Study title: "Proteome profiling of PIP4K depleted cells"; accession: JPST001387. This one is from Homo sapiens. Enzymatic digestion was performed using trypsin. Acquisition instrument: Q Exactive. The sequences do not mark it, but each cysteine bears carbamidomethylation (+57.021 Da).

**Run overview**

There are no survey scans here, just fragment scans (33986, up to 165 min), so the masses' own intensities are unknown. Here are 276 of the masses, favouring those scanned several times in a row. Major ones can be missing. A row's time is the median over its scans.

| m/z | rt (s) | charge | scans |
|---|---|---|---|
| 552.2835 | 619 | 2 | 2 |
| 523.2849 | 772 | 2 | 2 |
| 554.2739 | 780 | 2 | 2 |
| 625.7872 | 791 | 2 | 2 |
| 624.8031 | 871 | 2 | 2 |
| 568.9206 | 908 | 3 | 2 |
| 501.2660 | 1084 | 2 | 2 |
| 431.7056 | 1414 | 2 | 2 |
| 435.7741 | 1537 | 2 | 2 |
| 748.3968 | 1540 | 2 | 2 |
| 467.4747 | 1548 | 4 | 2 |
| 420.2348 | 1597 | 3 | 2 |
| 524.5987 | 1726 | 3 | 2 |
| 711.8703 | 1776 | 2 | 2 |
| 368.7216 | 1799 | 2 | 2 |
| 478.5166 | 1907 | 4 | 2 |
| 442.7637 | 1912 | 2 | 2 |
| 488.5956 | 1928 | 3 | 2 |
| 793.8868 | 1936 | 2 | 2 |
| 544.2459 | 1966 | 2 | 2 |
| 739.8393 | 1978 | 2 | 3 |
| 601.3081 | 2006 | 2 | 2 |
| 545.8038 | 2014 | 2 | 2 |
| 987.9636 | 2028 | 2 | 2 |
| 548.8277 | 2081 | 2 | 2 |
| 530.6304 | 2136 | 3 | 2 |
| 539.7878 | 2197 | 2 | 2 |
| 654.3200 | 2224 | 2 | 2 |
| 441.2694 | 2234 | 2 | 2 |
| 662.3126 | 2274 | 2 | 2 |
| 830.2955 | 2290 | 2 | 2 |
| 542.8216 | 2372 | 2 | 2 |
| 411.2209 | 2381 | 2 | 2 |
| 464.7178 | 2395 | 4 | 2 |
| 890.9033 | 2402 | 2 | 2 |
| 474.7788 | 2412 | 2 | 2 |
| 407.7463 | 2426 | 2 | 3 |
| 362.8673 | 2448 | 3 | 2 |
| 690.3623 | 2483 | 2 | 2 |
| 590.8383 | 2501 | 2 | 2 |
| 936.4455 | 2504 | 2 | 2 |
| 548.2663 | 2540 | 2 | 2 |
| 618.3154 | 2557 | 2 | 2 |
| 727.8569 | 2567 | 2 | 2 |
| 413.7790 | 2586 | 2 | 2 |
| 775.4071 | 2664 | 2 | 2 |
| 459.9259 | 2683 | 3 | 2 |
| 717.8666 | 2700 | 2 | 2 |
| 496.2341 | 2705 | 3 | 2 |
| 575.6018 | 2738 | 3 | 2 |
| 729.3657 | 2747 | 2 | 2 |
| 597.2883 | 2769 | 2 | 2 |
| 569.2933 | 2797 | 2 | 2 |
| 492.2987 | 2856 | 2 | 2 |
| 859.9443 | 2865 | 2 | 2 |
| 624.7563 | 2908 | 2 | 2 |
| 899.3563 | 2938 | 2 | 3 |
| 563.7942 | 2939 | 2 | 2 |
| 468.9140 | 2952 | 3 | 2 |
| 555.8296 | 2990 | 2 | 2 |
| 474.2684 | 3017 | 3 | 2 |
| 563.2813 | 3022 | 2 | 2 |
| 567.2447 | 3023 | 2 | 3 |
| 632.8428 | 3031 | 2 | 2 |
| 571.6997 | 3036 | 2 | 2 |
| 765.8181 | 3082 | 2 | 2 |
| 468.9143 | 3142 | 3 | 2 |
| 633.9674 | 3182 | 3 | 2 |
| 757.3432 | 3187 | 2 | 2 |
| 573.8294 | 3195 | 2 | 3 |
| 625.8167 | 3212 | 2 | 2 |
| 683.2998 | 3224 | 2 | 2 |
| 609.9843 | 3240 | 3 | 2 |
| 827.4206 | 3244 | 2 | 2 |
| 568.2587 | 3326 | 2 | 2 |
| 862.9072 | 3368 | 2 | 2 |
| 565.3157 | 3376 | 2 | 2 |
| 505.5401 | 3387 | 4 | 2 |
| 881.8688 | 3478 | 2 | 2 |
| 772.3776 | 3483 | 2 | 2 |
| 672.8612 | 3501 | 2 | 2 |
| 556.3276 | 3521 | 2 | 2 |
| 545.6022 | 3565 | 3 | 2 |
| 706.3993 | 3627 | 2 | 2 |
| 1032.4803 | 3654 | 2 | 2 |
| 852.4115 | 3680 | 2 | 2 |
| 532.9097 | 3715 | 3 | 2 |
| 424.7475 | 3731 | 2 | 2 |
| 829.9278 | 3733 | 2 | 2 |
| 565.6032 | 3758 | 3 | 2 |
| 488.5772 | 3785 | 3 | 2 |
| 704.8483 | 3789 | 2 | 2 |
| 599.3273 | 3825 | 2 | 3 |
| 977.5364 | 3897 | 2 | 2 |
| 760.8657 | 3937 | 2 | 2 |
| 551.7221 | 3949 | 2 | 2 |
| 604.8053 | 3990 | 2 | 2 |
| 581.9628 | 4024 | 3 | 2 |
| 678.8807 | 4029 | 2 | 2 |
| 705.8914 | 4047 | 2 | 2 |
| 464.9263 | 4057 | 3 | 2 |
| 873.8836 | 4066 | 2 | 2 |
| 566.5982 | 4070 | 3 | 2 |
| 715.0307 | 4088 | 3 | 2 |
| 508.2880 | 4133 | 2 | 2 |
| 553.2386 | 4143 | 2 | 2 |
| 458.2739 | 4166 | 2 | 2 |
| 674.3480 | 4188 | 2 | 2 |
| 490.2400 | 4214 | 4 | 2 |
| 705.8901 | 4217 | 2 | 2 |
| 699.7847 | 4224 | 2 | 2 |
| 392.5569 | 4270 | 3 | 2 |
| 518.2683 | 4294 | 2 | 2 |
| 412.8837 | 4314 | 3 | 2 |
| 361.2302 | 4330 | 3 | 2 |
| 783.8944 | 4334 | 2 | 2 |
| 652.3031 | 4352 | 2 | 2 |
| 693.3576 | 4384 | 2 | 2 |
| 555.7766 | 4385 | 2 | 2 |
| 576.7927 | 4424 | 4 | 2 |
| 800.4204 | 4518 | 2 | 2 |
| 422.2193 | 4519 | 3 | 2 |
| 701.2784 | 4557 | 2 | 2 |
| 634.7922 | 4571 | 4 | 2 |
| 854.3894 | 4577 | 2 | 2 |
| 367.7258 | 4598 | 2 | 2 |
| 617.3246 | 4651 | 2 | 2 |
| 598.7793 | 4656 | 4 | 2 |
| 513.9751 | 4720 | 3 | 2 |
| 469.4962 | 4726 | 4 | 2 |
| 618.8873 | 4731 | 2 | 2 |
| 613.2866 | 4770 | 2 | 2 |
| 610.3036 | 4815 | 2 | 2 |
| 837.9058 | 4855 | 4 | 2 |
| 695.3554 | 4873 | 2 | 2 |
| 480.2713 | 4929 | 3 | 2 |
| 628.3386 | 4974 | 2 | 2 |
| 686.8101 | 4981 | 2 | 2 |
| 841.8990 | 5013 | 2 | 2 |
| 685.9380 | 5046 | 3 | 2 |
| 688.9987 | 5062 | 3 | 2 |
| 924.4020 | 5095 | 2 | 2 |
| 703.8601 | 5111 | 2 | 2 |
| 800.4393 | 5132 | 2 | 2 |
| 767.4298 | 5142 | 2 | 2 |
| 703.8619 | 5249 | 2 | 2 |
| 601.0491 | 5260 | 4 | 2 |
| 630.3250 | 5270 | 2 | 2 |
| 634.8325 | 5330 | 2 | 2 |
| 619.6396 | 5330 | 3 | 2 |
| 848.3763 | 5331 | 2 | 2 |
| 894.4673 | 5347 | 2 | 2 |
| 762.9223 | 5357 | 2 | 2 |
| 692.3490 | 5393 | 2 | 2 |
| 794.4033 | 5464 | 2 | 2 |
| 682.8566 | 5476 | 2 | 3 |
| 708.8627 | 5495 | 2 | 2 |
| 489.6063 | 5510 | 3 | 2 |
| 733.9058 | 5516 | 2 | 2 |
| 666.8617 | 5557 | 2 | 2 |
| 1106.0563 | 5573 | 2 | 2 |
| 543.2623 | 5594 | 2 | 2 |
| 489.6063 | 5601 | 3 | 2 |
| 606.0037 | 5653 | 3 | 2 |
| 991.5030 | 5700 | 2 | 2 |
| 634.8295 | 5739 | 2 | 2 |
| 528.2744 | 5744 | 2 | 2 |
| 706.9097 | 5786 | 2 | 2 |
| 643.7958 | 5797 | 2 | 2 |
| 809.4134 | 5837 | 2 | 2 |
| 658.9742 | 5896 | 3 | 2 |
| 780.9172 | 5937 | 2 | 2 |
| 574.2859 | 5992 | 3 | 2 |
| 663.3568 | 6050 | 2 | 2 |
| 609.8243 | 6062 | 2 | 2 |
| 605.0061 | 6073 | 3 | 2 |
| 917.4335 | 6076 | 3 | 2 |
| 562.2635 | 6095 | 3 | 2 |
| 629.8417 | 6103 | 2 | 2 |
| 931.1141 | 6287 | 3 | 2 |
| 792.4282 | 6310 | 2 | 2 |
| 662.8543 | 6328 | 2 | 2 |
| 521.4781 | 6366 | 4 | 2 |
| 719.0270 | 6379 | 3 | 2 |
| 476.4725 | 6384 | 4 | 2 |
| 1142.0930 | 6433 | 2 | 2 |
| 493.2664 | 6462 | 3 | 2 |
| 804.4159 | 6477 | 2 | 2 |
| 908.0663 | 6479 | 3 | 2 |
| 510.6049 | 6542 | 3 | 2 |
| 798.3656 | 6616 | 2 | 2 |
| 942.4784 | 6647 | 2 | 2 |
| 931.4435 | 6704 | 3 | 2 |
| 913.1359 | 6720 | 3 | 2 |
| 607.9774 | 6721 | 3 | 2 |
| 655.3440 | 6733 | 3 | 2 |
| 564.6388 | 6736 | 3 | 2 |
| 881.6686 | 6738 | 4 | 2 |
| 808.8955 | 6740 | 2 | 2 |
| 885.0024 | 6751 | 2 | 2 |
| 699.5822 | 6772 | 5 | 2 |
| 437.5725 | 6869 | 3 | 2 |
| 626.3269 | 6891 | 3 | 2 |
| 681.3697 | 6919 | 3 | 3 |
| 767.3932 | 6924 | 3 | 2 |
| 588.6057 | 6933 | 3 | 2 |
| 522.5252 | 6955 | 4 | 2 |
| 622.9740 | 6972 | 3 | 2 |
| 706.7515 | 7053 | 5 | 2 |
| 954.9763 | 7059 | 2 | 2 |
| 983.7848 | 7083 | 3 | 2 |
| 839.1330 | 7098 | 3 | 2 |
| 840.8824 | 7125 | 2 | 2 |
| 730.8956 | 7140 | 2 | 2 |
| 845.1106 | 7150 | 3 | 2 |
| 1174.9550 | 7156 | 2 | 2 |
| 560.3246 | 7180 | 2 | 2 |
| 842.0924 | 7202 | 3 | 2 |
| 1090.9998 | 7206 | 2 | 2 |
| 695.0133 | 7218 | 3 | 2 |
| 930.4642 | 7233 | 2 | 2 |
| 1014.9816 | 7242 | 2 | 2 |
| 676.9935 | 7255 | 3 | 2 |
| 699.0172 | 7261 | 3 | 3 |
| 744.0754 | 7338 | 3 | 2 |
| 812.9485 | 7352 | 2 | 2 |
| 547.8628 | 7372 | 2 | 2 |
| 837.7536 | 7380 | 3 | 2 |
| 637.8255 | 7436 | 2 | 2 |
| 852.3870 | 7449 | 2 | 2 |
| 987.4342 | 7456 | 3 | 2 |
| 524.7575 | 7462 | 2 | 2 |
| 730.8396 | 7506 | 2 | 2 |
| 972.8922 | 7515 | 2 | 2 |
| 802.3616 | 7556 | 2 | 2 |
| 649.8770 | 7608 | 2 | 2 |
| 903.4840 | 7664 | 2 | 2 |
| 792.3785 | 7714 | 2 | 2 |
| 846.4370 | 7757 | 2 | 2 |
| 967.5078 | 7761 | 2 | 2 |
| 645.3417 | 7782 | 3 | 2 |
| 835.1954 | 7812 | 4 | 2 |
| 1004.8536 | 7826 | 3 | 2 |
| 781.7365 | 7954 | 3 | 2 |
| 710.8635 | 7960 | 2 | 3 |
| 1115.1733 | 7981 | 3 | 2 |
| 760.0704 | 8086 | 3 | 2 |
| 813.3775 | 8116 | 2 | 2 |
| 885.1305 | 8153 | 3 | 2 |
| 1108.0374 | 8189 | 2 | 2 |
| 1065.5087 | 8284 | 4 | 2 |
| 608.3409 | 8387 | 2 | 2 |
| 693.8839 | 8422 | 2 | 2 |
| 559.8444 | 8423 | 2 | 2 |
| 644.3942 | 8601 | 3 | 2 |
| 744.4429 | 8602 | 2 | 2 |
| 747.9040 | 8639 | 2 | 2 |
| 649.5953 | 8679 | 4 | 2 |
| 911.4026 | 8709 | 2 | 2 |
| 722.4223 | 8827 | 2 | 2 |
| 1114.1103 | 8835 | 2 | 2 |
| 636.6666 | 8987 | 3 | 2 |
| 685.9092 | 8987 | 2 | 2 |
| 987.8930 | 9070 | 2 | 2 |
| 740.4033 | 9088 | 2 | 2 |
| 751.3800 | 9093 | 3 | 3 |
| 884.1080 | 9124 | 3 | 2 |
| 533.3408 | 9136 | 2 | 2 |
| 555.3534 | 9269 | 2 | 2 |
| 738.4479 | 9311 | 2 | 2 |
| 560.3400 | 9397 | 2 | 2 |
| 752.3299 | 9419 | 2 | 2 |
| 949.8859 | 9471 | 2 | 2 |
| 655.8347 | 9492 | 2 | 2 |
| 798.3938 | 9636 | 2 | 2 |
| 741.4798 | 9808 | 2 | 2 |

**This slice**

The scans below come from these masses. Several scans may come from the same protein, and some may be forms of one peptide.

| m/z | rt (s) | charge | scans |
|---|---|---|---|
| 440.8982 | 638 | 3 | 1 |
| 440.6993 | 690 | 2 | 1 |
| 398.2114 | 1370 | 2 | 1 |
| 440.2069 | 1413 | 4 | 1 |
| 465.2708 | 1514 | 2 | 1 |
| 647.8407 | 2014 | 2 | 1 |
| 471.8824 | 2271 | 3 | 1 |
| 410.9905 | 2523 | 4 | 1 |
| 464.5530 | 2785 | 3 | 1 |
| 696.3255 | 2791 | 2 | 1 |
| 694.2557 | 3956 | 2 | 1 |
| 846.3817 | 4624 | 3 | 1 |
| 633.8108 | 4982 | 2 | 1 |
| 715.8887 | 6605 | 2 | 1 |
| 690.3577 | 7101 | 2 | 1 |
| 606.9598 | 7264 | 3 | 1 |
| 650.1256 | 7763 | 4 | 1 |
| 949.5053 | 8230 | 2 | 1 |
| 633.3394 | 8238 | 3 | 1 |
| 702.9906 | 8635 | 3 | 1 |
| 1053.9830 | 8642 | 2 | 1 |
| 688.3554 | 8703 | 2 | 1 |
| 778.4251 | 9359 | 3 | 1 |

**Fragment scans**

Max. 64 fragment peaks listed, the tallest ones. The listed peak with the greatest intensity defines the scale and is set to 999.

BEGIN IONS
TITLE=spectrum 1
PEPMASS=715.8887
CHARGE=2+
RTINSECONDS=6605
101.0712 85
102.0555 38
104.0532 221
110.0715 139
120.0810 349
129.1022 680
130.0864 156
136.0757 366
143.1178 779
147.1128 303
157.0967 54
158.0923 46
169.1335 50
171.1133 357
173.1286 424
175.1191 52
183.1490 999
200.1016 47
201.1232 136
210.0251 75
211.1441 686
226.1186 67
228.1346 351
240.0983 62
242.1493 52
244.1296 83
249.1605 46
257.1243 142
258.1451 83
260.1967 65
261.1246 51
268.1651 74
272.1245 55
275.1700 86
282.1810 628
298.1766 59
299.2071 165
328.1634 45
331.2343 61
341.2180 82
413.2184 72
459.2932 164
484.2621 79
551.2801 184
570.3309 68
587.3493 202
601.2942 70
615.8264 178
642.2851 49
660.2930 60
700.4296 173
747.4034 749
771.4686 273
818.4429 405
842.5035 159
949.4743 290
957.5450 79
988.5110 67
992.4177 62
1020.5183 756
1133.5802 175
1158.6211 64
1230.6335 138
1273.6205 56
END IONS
Peak assignments: 101.0712 (imm Q), 102.0555 (imm E), 104.0532 (imm M), 120.0810 (imm F), 129.1022 (y1-H2O), 130.0864 (y1-NH3), 147.1128 (y1), 173.1286 (a2), 201.1232 (b2), 258.1451 (y2-NH3), 268.1651 (int. APV), 275.1700 (y2), 282.1810 (int. PLA), 298.1766 (b3), 413.2184 (int. PLAM), 551.2801 (y4), 601.2942 (int. PVFEQ), 615.8264 (y11++), 747.4034 (y6), 818.4429 (y7), 949.4743 (y8), 1020.5183 (y9), 1133.5802 (y10), 1230.6335 (y11)
Candidate peptides:
- SIPLAMAPVFEQK: confident
Probably mixed in: GLGVDSVDKDAMNAAIQQAIK (3+, m/z 715.37): 171.1133 (b2), 228.1346 (b3), 260.1967 (y2), 331.2343 (y3), 459.2932 (y4), 587.3493 (y5), 700.4296 (y6), 771.4686 (y7), 842.5035 (y8), 1158.6211 (y11)

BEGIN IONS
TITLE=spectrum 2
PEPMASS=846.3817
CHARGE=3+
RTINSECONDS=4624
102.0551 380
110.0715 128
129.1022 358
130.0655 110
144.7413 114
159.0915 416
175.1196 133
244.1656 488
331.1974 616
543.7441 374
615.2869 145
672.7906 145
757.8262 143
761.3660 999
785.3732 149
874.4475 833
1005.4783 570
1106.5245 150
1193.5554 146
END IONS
Peak assignments: 102.0551 (imm E), 110.0715 (imm H), 129.1022 (y1-H2O), 244.1656 (y2), 331.1974 (y3), 543.7441 (b10++), 615.2869 (b5), 672.7906 (b12++), 757.8262 (b14-H2O++), 761.3660 (y7), 874.4475 (y8), 1005.4783 (y9), 1106.5245 (y10), 1193.5554 (y11)
Candidate peptides:
- SKDHFGLEGDEESTMLEDSVSPK: fairly confident

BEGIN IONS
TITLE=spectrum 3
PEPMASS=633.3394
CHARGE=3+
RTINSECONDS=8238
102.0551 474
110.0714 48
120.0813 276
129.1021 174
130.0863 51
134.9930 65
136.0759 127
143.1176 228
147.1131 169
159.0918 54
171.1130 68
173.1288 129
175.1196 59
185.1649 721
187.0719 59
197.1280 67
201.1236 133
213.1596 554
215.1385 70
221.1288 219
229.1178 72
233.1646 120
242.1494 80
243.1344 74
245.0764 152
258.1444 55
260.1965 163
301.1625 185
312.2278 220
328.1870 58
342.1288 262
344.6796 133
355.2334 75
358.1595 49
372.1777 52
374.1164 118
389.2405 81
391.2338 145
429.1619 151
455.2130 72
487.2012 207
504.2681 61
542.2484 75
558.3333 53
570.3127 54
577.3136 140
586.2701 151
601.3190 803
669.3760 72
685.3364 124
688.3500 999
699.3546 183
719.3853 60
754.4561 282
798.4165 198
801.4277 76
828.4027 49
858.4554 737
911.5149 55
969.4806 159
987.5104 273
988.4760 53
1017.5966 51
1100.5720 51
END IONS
Peak assignments: 102.0551 (imm E), 129.1021 (y1-H2O), 130.0863 (y1-NH3), 143.1176 (int. GI-CO), 147.1131 (y1), 171.1130 (int. GI), 173.1288 (int. IS-CO), 185.1649 (a2), 187.0719 (int. EG), 201.1236 (int. IS), 213.1596 (b2), 215.1385 (int. EL-CO), 229.1178 (int. LD), 243.1344 (int. EL), 245.0764 (int. DE), 258.1444 (int. GIS), 260.1965 (y2), 301.1625 (y5++), 312.2278 (b3), 328.1870 (int. VLD), 342.1288 (int. PDE), 344.6796 (y6++), 358.1595 (int. LDE), 372.1777 (int. EEL), 374.1164 (int. DEE), 389.2405 (y3), 429.1619 (int. SPDE), 455.2130 (int. PDEL), 487.2012 (int. LDEE), 504.2681 (y4), 601.3190 (y5), 669.3760 (b6), 688.3500 (y6), 798.4165 (b7), 801.4277 (y7), 858.4554 (y8), 911.5149 (b8), 969.4806 (y9-H2O), 987.5104 (y9), 1100.5720 (y10)
Candidate peptides:
- LVVLDEELEGISPDELK: confident

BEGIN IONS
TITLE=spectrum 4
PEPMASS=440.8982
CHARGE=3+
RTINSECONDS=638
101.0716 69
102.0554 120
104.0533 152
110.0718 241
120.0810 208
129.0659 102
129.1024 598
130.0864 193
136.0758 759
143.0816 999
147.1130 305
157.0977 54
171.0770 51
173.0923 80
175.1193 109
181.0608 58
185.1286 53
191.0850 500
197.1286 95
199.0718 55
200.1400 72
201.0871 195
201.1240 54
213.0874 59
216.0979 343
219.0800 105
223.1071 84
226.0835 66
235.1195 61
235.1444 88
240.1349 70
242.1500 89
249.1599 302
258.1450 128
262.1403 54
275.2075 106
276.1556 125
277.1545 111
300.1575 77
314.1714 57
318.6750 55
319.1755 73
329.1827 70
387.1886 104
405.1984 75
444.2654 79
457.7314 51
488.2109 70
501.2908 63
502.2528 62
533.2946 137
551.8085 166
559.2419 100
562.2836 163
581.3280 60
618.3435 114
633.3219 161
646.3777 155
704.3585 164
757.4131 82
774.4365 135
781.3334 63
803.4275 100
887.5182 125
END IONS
Peak assignments: 101.0716 (imm Q), 102.0554 (imm E), 104.0533 (imm M), 129.1024 (y1-H2O), 130.0864 (y1-NH3), 147.1130 (y1), 191.0850 (a2), 219.0800 (b2), 258.1450 (y2-H2O), 276.1556 (y2), 329.1827 (int. TNL), 387.1886 (y3-H2O), 405.1984 (y3), 444.2654 (y7++), 501.2908 (y8++), 533.2946 (y4), 551.8085 (y9++), 646.3777 (y5), 757.4131 (y6-NH3), 774.4365 (y6), 887.5182 (y7)
Candidate peptides:
- SMTNLQIKEEK: confident

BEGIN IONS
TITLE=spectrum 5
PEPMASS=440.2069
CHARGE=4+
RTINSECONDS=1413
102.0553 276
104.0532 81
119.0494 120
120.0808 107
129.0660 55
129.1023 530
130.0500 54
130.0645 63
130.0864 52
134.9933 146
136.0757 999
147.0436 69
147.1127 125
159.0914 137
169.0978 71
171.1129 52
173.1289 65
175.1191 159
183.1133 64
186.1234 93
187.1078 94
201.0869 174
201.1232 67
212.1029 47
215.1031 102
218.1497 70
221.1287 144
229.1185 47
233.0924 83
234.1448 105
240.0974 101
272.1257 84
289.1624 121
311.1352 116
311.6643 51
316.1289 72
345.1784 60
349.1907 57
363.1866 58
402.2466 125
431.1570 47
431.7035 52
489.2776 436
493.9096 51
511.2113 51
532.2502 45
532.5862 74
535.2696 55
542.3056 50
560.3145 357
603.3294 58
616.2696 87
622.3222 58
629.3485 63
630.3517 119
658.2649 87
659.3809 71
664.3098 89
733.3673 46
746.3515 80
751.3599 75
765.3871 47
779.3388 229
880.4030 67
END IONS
Peak assignments: 102.0553 (imm E), 104.0532 (imm M), 129.1023 (y1-H2O), 130.0864 (y1-NH3), 136.0757 (imm Y), 147.1127 (y1), 159.0914 (imm W), 234.1448 (y2), 311.6643 (y5++), 345.1784 (y3-H2O), 363.1866 (y3), 431.7035 (y7-H2O++), 493.9096 (y12+++), 532.2502 (y13+++), 532.5862 (y13+++ isotope), 622.3222 (y5), 751.3599 (y6), 779.3388 (b6), 880.4030 (y7)
Candidate peptides:
- YDGKWEVEEMKESK: confident

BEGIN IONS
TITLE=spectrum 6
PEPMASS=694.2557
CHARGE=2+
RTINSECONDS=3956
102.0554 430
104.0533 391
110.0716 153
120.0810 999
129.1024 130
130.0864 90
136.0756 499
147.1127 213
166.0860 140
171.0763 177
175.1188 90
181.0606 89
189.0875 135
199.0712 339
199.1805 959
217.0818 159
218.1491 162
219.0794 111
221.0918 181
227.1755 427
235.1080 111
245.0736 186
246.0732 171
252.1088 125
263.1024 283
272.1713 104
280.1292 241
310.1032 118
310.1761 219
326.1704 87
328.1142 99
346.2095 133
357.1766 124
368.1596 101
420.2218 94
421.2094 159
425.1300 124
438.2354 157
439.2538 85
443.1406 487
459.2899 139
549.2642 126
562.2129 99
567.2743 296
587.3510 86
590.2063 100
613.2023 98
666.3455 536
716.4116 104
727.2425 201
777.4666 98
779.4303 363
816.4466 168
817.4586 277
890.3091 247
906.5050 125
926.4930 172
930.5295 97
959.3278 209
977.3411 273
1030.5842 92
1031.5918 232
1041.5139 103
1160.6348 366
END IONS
Peak assignments: 104.0533 (imm M), 110.0716 (imm H), 120.0810 (imm F), 136.0756 (imm Y), 166.0860 (y1), 252.1088 (b3), 263.1024 (y2-NH3), 280.1292 (y2), 613.2023 (b6), 727.2425 (b8), 890.3091 (b9), 959.3278 (b10-H2O), 977.3411 (b10)
Candidate peptides:
- GGHMDDGGYSMNF: confident

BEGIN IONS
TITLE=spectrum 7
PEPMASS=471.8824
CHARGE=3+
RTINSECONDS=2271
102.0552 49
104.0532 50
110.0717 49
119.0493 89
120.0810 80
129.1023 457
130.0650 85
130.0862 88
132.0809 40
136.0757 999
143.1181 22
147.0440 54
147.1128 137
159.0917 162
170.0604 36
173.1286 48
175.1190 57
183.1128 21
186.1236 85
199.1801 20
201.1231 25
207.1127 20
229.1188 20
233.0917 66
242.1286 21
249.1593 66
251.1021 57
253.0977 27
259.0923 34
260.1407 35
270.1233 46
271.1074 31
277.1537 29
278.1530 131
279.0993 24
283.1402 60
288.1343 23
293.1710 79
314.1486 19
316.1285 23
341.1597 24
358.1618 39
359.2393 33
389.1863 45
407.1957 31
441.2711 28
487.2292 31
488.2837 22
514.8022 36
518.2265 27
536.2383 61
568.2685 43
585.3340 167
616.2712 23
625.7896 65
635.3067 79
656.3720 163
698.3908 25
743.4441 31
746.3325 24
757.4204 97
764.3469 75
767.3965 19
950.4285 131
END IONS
Relative to scan 5, this peptide measures about 344.17 Da lighter. Recurring here: scan 5's y1. Shifted by that mass: that scan's y5 to 278.1530 (y2 here), y6 to 407.1957 (y3 here), y7 to 536.2383 (y4 here).
Peak assignments: 102.0552 (imm E), 104.0532 (imm M), 129.1023 (y1-H2O), 130.0862 (y1-NH3), 136.0757 (imm Y), 147.1128 (y1), 159.0917 (imm W), 186.1236 (int. GK), 201.1231 (int. EV-CO), 229.1188 (int. EV), 251.1021 (a2), 259.0923 (int. EE), 260.1407 (y2-H2O), 278.1530 (y2), 279.0993 (b2), 288.1343 (int. WE-CO), 316.1285 (int. WE), 358.1618 (int. EVE), 389.1863 (y3-H2O), 407.1957 (y3), 487.2292 (int. DGKW), 518.2265 (y4-H2O), 536.2383 (y4), 625.7896 (y10++), 635.3067 (y5), 746.3325 (y6-H2O), 764.3469 (y6), 950.4285 (y7)
Candidate peptides:
- YDGKWEVEEMK: confident

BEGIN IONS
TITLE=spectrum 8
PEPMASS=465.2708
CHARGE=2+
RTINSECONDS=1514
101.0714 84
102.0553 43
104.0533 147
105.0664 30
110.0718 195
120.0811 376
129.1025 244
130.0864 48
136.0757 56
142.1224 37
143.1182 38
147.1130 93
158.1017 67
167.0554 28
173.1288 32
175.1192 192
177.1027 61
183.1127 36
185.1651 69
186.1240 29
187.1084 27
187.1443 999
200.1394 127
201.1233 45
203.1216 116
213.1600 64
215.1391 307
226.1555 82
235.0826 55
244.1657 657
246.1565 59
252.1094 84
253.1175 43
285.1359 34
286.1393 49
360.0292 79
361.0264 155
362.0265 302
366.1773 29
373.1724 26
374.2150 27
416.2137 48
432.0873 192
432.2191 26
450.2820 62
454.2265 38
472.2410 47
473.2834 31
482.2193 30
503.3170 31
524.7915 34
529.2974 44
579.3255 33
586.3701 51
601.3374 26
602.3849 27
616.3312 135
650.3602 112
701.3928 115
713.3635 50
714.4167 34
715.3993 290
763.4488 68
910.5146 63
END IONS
Peak assignments: 129.1025 (y1-H2O), 130.0864 (y1-NH3), 147.1130 (y1), 187.1443 (a2), 215.1391 (b2), 226.1555 (y2-H2O), 244.1657 (y2), 286.1393 (int. IGD), 373.1724 (int. SIGD), 416.2137 (y4), 529.2974 (y5), 616.3312 (y6), 715.3993 (y7)
Candidate peptides:
- TIVSIGDPK: confident
Probably mixed in: MVNHFIAEFKR (3+, m/z 464.58): 175.1192 (y1), 450.2820 (y3), 482.2193 (b4), 579.3255 (y4), 650.3602 (y5), 763.4488 (y6), 910.5146 (y7)

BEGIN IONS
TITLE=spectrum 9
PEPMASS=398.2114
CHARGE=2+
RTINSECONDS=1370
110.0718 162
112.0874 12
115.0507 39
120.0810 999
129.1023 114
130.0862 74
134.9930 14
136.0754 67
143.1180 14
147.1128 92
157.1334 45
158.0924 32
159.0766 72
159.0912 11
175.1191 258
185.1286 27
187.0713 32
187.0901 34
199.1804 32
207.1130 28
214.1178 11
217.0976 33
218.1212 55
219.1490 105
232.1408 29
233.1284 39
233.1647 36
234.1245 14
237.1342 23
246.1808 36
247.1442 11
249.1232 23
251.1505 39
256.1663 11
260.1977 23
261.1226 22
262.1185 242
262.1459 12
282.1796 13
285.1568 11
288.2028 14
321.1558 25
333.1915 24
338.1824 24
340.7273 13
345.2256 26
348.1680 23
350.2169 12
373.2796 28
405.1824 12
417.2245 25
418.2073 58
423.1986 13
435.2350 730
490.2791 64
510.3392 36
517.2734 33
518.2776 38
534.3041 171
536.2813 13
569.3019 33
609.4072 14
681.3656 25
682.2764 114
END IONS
Peak assignments: 112.0874 (imm R-NH3), 115.0507 (b2), 120.0810 (imm F), 136.0754 (imm Y), 158.0924 (y1-NH3), 175.1191 (y1), 219.1490 (int. FV-CO), 233.1284 (int. PY-CO), 234.1245 (a3), 247.1442 (int. FV), 261.1226 (int. PY), 262.1185 (b3), 321.1558 (y2-NH3), 338.1824 (y2), 417.2245 (y3-H2O), 418.2073 (y3-NH3), 435.2350 (y3), 517.2734 (y4-NH3), 534.3041 (y4), 681.3656 (y5)
Candidate peptides:
- GGFVPYR: confident

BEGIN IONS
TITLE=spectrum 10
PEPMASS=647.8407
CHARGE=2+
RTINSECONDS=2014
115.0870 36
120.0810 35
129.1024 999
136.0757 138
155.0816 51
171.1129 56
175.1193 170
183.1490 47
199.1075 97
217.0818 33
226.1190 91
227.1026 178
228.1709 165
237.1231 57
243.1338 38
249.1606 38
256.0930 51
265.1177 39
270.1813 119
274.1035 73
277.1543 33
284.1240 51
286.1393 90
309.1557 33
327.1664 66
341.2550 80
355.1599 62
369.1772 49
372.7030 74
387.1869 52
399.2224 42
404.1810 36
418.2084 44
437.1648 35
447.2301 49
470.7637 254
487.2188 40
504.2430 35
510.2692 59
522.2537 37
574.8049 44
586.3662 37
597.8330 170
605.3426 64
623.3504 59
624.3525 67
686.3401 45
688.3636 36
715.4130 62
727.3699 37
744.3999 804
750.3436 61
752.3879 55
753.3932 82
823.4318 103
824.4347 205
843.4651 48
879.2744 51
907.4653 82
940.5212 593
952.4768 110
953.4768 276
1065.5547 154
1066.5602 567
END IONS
Peak assignments: 175.1193 (y1), 226.1190 (b3), 327.1664 (a4), 355.1599 (b4), 470.7637 (y8++), 574.8049 (y10-H2O++), 586.3662 (y5), 715.4130 (y6), 843.4651 (y7), 940.5212 (y8)
Candidate peptides:
- AGPEPQELQGIR: confident
Probably mixed in: VKLEAEIATYR (2+, m/z 646.86): 228.1709 (b2), 341.2550 (b3), 510.2692 (y4), 623.3504 (y5), 752.3879 (y6), 823.4318 (y7), 952.4768 (y8), 1065.5547 (y9)

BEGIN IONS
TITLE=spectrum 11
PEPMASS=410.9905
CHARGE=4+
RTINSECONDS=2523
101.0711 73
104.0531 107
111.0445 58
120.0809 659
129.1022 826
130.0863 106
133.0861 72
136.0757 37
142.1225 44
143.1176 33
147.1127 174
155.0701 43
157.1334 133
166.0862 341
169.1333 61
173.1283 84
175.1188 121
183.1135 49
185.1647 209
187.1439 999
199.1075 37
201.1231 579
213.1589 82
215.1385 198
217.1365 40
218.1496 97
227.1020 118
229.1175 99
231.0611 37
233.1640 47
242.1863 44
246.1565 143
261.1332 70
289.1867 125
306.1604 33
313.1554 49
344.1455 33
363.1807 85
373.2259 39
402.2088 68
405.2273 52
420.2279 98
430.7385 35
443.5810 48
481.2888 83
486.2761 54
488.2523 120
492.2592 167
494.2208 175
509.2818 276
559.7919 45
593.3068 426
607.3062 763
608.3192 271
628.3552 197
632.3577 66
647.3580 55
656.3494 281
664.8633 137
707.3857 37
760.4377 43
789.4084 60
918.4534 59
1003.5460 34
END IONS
Peak assignments: 104.0531 (imm M), 129.1022 (y1-H2O), 130.0863 (y1-NH3), 147.1127 (y1), 157.1334 (a2), 201.1231 (y2-NH3), 218.1496 (y2), 289.1867 (y3), 344.1455 (int. EVD), 420.2279 (y4), 443.5810 (y12+++), 486.2761 (y13+++), 647.3580 (y6), 656.3494 (y12-NH3++), 664.8633 (y12++), 760.4377 (y7), 1003.5460 (y9)
Candidate peptides:
- ALKPEVDKLNIMAAK: confident

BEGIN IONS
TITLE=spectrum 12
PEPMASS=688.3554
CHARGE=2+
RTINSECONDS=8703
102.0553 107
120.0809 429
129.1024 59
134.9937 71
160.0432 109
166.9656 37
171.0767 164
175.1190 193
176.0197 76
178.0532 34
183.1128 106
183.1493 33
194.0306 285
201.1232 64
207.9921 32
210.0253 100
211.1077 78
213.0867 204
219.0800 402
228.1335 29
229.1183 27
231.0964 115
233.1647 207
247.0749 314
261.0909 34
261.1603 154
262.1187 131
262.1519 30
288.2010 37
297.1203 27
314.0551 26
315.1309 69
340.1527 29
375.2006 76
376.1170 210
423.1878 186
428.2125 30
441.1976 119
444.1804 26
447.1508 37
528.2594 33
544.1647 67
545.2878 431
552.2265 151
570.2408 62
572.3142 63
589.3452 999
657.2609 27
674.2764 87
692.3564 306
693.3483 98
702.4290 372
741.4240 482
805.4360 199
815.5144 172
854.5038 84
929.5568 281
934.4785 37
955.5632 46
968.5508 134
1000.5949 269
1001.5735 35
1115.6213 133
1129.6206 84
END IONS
Peak assignments: 102.0553 (imm E), 120.0809 (imm F), 175.1190 (y1), 219.0800 (a2), 228.1335 (int. NL), 233.1647 (int. FL-CO), 247.0749 (b2), 261.0909 (int. ME), 261.1603 (int. FL), 288.2010 (y2), 297.1203 (int. EAN-H2O), 315.1309 (int. EAN), 376.1170 (b3), 428.2125 (int. EANL), 447.1508 (b4), 544.1647 (b5-NH3), 572.3142 (y5-NH3), 589.3452 (y5), 657.2609 (b6-NH3), 674.2764 (b6), 702.4290 (y6), 815.5144 (y7), 929.5568 (y8), 1000.5949 (y9)
Candidate peptides:
- DMEANLLPGFLR: confident

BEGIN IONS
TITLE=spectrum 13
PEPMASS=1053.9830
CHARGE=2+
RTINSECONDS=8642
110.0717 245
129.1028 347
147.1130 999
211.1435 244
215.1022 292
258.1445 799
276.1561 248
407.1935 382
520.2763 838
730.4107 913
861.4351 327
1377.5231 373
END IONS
Peak assignments: 110.0717 (imm H), 129.1028 (y1-H2O), 147.1130 (y1), 211.1435 (int. PI), 215.1022 (int. DV), 258.1445 (y2-H2O), 276.1561 (y2), 407.1935 (y3), 520.2763 (y4), 730.4107 (y6), 861.4351 (y7), 1377.5231 (b12)
Candidate peptides:
- GDVDMSEVEHFMPILMEK: fairly confident

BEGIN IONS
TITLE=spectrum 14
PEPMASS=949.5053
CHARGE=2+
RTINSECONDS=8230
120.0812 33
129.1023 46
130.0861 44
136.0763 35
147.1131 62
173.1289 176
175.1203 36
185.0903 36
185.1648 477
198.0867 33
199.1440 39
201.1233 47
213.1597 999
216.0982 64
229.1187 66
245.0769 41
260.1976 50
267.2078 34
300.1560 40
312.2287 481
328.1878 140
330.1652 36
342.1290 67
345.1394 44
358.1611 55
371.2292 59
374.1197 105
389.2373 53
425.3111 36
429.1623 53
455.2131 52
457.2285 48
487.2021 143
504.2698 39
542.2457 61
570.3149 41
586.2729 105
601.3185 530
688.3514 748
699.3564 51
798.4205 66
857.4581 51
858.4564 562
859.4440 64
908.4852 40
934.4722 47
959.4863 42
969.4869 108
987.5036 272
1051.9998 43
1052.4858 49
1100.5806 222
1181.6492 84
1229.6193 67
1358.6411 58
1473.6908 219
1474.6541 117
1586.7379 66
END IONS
The same neutral mass as scan 3, at another charge and at about the same time. Recurring here: scan 3's y2, y3, y4, y5, y6, y8, y9 and y10.
Peak assignments: 129.1023 (y1-H2O), 130.0861 (y1-NH3), 147.1131 (y1), 173.1289 (int. IS-CO), 185.0903 (int. SP), 185.1648 (a2), 199.1440 (int. VV), 201.1233 (int. IS), 213.1597 (b2), 229.1187 (int. LD), 245.0769 (int. DE), 260.1976 (y2), 300.1560 (int. LEG), 312.2287 (b3), 328.1878 (int. VLD), 342.1290 (int. PDE), 358.1611 (int. LDE), 371.2292 (y3-H2O), 374.1197 (int. DEE), 389.2373 (y3), 425.3111 (b4), 429.1623 (int. SPDE), 455.2131 (int. PDEL), 457.2285 (int. VLDE), 487.2021 (int. LDEE), 504.2698 (y4), 601.3185 (y5), 688.3514 (y6), 798.4205 (b7), 858.4564 (y8), 969.4869 (y9-H2O), 987.5036 (y9), 1100.5806 (y10), 1229.6193 (y11), 1473.6908 (y13)
Candidate peptides:
- LVVLDEELEGISPDELK: confident

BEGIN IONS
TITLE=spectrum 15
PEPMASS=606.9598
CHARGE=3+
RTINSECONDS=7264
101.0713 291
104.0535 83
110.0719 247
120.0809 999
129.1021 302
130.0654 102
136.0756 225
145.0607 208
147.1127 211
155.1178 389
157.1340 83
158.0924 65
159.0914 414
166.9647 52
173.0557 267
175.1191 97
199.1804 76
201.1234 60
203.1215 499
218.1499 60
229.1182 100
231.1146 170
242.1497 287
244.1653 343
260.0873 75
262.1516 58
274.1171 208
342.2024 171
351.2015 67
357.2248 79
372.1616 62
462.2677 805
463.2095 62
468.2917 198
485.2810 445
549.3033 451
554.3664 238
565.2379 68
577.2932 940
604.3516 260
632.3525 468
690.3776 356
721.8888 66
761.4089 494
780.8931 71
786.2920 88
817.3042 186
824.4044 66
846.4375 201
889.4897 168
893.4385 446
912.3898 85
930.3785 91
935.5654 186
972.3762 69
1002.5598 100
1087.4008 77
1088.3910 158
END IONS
Peak assignments: 101.0713 (imm Q), 110.0719 (imm H), 120.0809 (imm F), 145.0607 (a2), 158.0924 (y1-NH3), 173.0557 (b2), 175.1191 (y1), 201.1234 (int. SL), 229.1182 (int. LD), 242.1497 (int. IQ), 260.0873 (b3), 262.1516 (y2), 357.2248 (y3-H2O), 462.2677 (y4), 577.2932 (y5), 690.3776 (y6), 761.4089 (y7), 817.3042 (b8), 912.3898 (b9-H2O), 930.3785 (b9), 1002.5598 (y9)
Candidate peptides:
- DGSGTDHFIQALDSLSR: confident

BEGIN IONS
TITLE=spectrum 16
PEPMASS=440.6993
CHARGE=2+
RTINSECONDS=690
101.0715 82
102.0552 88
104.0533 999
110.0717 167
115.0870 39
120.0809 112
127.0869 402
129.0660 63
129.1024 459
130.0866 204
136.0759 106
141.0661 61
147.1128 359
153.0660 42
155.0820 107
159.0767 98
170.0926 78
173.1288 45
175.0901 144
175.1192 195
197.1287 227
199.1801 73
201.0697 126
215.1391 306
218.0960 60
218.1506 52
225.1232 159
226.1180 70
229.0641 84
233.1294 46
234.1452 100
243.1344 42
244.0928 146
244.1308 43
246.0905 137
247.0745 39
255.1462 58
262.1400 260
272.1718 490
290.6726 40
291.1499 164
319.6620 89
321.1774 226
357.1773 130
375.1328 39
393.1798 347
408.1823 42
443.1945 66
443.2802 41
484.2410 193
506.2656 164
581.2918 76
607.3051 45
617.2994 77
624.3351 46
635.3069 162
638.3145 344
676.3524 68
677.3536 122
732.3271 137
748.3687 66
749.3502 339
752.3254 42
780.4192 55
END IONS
Peak assignments: 102.0552 (imm E), 104.0533 (imm M), 129.1024 (y1-H2O), 130.0866 (y1-NH3), 147.1128 (y1), 218.0960 (a2), 229.0641 (b2-NH3), 244.1308 (y2-H2O), 246.0905 (b2), 262.1400 (y2), 357.1773 (int. NEI), 375.1328 (b3), 393.1798 (y3), 506.2656 (y4), 617.2994 (y5-H2O), 635.3069 (y5), 732.3271 (y6-NH3), 749.3502 (y6)
Candidate peptides:
- MNEIMDK: confident
Probably mixed in: ELGPYSSK (2+, m/z 440.72): 234.1452 (y2), 243.1344 (b2), 321.1774 (y3), 484.2410 (y4), 581.2918 (y5), 638.3145 (y6)

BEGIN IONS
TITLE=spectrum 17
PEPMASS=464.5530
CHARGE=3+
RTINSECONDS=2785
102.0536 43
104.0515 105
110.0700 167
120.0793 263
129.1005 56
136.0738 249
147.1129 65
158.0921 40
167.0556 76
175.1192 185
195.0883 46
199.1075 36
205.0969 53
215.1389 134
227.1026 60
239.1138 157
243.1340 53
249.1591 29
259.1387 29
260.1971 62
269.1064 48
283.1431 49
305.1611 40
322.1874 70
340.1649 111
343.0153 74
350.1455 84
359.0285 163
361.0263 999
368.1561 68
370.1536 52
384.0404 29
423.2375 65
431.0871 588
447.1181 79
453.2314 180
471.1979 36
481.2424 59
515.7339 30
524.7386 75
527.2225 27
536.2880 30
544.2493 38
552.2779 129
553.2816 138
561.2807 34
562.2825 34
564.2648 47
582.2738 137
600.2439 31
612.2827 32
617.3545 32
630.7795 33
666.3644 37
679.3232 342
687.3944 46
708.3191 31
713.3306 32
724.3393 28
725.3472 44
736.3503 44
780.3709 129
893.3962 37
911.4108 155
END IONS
Peak assignments: 102.0536 (imm E), 104.0515 (imm M), 110.0700 (imm H), 120.0793 (imm F), 158.0921 (y1-NH3), 175.1192 (y1), 215.1389 (a2), 243.1340 (b2), 305.1611 (y2-NH3), 322.1874 (y2), 340.1649 (y5++), 350.1455 (int. ETH-H2O), 368.1561 (int. ETH), 370.1536 (int. THM), 453.2314 (y3), 481.2424 (b4), 515.7339 (y8-H2O++), 524.7386 (y8++), 564.2648 (y4-H2O), 582.2738 (y4), 612.2827 (b5), 630.7795 (y10-H2O++), 679.3232 (y5), 713.3306 (b6), 780.3709 (y6), 893.3962 (y7-H2O), 911.4108 (y7)
Candidate peptides:
- LETHMTPEMFR: confident

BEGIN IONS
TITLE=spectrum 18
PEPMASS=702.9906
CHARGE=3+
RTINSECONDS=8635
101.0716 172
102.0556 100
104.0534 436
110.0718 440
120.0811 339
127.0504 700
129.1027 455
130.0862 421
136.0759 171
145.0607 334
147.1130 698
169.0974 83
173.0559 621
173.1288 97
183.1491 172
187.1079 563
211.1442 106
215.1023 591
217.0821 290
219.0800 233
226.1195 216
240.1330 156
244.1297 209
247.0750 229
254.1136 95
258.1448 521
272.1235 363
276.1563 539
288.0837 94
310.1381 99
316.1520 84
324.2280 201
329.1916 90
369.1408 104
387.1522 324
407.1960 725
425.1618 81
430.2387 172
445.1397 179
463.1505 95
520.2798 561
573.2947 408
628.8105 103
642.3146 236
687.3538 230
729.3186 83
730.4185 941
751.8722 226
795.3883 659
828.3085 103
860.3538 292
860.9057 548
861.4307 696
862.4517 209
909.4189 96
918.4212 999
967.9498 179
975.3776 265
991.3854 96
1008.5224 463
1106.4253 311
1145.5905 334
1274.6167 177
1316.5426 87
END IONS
Same neutral mass as scan 13, at another charge and at about the same time. The peaks in common include scan 13's y1, y2, y3, y4 and y6.
Peak assignments: 102.0556 (imm E), 104.0534 (imm M), 110.0718 (imm H), 120.0811 (imm F), 129.1027 (y1-H2O), 130.0862 (y1-NH3), 145.0607 (a2), 147.1130 (y1), 173.0559 (b2), 183.1491 (int. PI-CO), 187.1079 (int. DV-CO), 211.1442 (int. PI), 215.1023 (int. DV), 217.0821 (int. SE), 219.0800 (int. MS), 244.1297 (a3), 247.0750 (int. DM), 254.1136 (b3-H2O), 258.1448 (y2-H2O), 272.1235 (b3), 276.1563 (y2), 316.1520 (int. SEV), 324.2280 (int. PIL), 369.1408 (b4-H2O), 387.1522 (b4), 407.1960 (y3), 463.1505 (int. DMSE), 520.2798 (y4), 573.2947 (y9++), 628.8105 (y10-H2O++), 687.3538 (y11++), 730.4185 (y6), 751.8722 (y12++), 795.3883 (y13++), 860.9057 (y14++), 909.4189 (y15-H2O++), 918.4212 (y15++), 967.9498 (y16++), 1008.5224 (y8), 1145.5905 (y9), 1274.6167 (y10)
Candidate peptides:
- GDVDMSEVEHFMPILMEK: confident

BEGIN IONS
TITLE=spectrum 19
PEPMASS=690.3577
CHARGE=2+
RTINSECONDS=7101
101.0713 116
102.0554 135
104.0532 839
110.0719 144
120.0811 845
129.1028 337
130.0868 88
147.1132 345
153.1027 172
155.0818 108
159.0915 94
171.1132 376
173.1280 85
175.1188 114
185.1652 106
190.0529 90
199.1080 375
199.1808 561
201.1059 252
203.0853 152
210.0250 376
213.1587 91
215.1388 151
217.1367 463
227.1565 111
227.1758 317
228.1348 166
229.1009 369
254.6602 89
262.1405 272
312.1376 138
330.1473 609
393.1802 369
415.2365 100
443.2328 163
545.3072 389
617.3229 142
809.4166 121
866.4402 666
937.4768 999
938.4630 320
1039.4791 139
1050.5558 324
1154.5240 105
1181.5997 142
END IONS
Peak assignments: 104.0532 (imm M), 120.0811 (imm F), 129.1028 (y1-H2O), 130.0868 (y1-NH3), 147.1132 (y1), 171.1132 (a2), 199.1080 (b2), 201.1059 (int. PM-CO), 228.1348 (int. GGL), 229.1009 (int. PM), 262.1405 (y2), 312.1376 (b3-H2O), 330.1473 (b3), 393.1802 (y3), 415.2365 (a4), 443.2328 (b4), 809.4166 (y7), 866.4402 (y8), 937.4768 (y9), 1050.5558 (y10), 1181.5997 (y11)
Candidate peptides:
- TPMIAGGLFVMDK: confident

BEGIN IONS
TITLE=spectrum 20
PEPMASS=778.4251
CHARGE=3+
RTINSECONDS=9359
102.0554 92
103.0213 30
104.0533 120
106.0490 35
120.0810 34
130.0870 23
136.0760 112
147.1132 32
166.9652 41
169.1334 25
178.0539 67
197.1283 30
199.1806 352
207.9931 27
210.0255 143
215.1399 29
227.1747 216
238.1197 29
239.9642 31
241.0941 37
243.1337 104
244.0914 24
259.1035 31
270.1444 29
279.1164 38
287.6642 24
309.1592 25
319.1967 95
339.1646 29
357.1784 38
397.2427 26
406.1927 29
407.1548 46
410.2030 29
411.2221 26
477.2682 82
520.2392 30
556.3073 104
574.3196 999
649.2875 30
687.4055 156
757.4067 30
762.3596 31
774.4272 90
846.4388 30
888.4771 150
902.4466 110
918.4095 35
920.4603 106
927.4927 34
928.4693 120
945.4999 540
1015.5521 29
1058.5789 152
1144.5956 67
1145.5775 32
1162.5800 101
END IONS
Peak assignments: 102.0554 (imm E), 130.0870 (y1-NH3), 136.0760 (imm Y), 147.1132 (y1), 197.1283 (int. LT-H2O), 199.1806 (a2), 215.1399 (int. LT), 227.1747 (b2), 241.0941 (int. GNS-H2O), 243.1337 (int. LE), 244.0914 (int. DQ), 259.1035 (int. GNS), 287.6642 (y6++), 319.1967 (y3), 357.1784 (int. PGTT), 397.2427 (b4-H2O), 407.1548 (int. DQY), 477.2682 (y5), 520.2392 (int. DQYL), 556.3073 (y6-H2O), 574.3196 (y6), 687.4055 (y7), 757.4067 (b7), 774.4272 (y8), 888.4771 (y9), 902.4466 (b8-H2O), 920.4603 (b8), 927.4927 (y10-H2O), 928.4693 (y10-NH3), 945.4999 (y10), 1015.5521 (b9-H2O), 1058.5789 (y11), 1144.5956 (b10-H2O), 1145.5775 (b10-NH3), 1162.5800 (b10)
Candidate peptides:
- ILTSVDQYLELIGNSLPGTTAK: confident

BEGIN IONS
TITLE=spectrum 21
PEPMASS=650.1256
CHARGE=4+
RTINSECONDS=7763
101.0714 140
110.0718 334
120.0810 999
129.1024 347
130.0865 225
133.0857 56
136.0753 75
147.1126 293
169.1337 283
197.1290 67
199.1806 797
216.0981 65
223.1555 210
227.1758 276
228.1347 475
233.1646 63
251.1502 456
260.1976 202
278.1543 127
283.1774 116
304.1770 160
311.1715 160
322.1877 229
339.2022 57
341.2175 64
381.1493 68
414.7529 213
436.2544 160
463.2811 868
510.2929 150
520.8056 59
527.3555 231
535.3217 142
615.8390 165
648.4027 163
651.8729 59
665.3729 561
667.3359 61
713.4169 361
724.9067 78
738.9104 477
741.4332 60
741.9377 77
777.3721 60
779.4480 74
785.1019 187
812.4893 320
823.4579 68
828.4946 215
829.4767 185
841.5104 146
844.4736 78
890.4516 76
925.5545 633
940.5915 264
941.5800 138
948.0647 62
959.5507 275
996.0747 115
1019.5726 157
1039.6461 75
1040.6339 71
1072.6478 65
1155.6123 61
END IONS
Peak assignments: 110.0718 (imm H), 120.0810 (imm F), 129.1024 (y1-H2O), 130.0865 (y1-NH3), 147.1126 (y1), 169.1337 (int. PV-CO), 197.1290 (int. PV), 223.1555 (a2), 251.1502 (b2), 278.1543 (y2), 304.1770 (b3-H2O), 311.1715 (int. VPGG), 322.1877 (b3), 339.2022 (int. PAAV), 341.2175 (int. AAVV), 414.7529 (y8++), 436.2544 (int. PPAAV), 463.2811 (y9++), 510.2929 (b10++), 535.3217 (int. PPAAVV), 615.8390 (b13++), 665.3729 (b14++), 738.9104 (b15++), 741.4332 (y15++), 741.9377 (y15++ isotope), 823.4579 (b8), 828.4946 (y8), 925.5545 (y9), 1019.5726 (b10)
Candidate peptides:
- HLAPPGLHPVPGGVFPVPPAAVVLMK: fairly confident

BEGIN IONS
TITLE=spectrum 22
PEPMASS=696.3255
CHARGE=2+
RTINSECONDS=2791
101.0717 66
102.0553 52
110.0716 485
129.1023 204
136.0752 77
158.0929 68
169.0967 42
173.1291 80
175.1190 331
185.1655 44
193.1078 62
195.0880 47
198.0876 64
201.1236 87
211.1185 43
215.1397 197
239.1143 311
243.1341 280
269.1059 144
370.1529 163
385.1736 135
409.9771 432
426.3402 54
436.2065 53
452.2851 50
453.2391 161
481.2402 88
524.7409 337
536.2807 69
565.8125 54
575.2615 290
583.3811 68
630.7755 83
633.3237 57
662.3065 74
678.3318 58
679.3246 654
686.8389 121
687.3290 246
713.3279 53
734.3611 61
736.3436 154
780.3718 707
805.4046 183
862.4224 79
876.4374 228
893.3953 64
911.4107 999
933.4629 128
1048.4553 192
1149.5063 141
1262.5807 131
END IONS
Same neutral mass as scan 17, at another charge and at about the same time. Shared peaks include scan 17's b2, b4, b6, y1, y5, y6, y7 and y8++.
Peak assignments: 102.0553 (imm E), 110.0716 (imm H), 158.0929 (y1-NH3), 175.1190 (y1), 211.1185 (int. TH-CO), 215.1397 (a2), 239.1143 (int. TH), 243.1341 (b2), 269.1059 (int. HM), 370.1529 (int. THM), 481.2402 (b4), 524.7409 (y8++), 575.2615 (y9++), 630.7755 (y10-H2O++), 679.3246 (y5), 713.3279 (b6), 780.3718 (y6), 893.3953 (y7-H2O), 911.4107 (y7), 1149.5063 (y9)
Candidate peptides:
- LETHMTPEMFR: confident

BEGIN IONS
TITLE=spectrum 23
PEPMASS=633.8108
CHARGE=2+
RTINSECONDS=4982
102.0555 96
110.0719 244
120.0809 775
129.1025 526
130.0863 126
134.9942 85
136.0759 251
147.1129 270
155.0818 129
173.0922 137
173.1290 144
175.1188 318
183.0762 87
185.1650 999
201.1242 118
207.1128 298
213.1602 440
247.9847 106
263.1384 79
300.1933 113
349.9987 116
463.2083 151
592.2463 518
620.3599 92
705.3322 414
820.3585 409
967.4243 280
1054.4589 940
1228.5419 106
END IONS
Peak assignments: 102.0555 (imm E), 120.0809 (imm F), 173.1290 (int. LS-CO), 175.1188 (y1), 185.1650 (a2), 201.1242 (int. LS), 213.1602 (b2), 300.1933 (b3), 463.2083 (y4), 592.2463 (y5), 705.3322 (y6), 820.3585 (y7), 967.4243 (y8), 1054.4589 (y9)
Candidate peptides:
- VLSFDIECAGR: confident

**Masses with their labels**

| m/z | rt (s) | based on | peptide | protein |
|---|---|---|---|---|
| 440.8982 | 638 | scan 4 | SMTNLQIKEEK | DDX19A |
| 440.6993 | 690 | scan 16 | MNEIMDK | BCCIP |
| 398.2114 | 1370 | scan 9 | GGFVPYR | KIF4A |
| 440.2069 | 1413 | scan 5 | YDGKWEVEEMKESK | CANX |
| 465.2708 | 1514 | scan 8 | TIVSIGDPK | PAK2 |
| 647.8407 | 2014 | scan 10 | AGPEPQELQGIR | RIN1 |
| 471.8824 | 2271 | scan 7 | YDGKWEVEEMK | CANX |
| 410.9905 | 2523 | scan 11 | ALKPEVDKLNIMAAK | CTNNA1 |
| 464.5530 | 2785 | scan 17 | LETHMTPEMFR | DHX9 |
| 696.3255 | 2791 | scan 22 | LETHMTPEMFR | DHX9 |
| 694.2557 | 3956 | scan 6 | GGHMDDGGYSMNF | RBMX (or a close relative) |
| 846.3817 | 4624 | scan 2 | SKDHFGLEGDEESTMLEDSVSPK | TLN1 |
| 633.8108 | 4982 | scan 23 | VLSFDIECAGR | POLD1 |
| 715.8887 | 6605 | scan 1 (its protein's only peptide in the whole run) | SIPLAMAPVFEQK | COPG2 (rests on one peptide) |
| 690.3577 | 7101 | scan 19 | TPMIAGGLFVMDK | GALNT2 |
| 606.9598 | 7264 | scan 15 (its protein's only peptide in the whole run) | DGSGTDHFIQALDSLSR | CDC45 (rests on one peptide) |
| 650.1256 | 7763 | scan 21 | HLAPPGLHPVPGGVFPVPPAAVVLMK | CSTF3 |
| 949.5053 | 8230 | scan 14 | LVVLDEELEGISPDELK | GMFB |
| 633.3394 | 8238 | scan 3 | LVVLDEELEGISPDELK | GMFB |
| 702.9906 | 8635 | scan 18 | GDVDMSEVEHFMPILMEK | AP1M1 |
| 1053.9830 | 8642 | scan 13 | GDVDMSEVEHFMPILMEK | AP1M1 |
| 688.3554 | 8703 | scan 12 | DMEANLLPGFLR | ORC5 |
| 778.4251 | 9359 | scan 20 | ILTSVDQYLELIGNSLPGTTAK | NIBAN2 |

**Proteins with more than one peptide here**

- Scans 5 and 7: 2 peptides of Calnexin (CANX, P27824). These scans cover residues 100-113 of its 592 residues.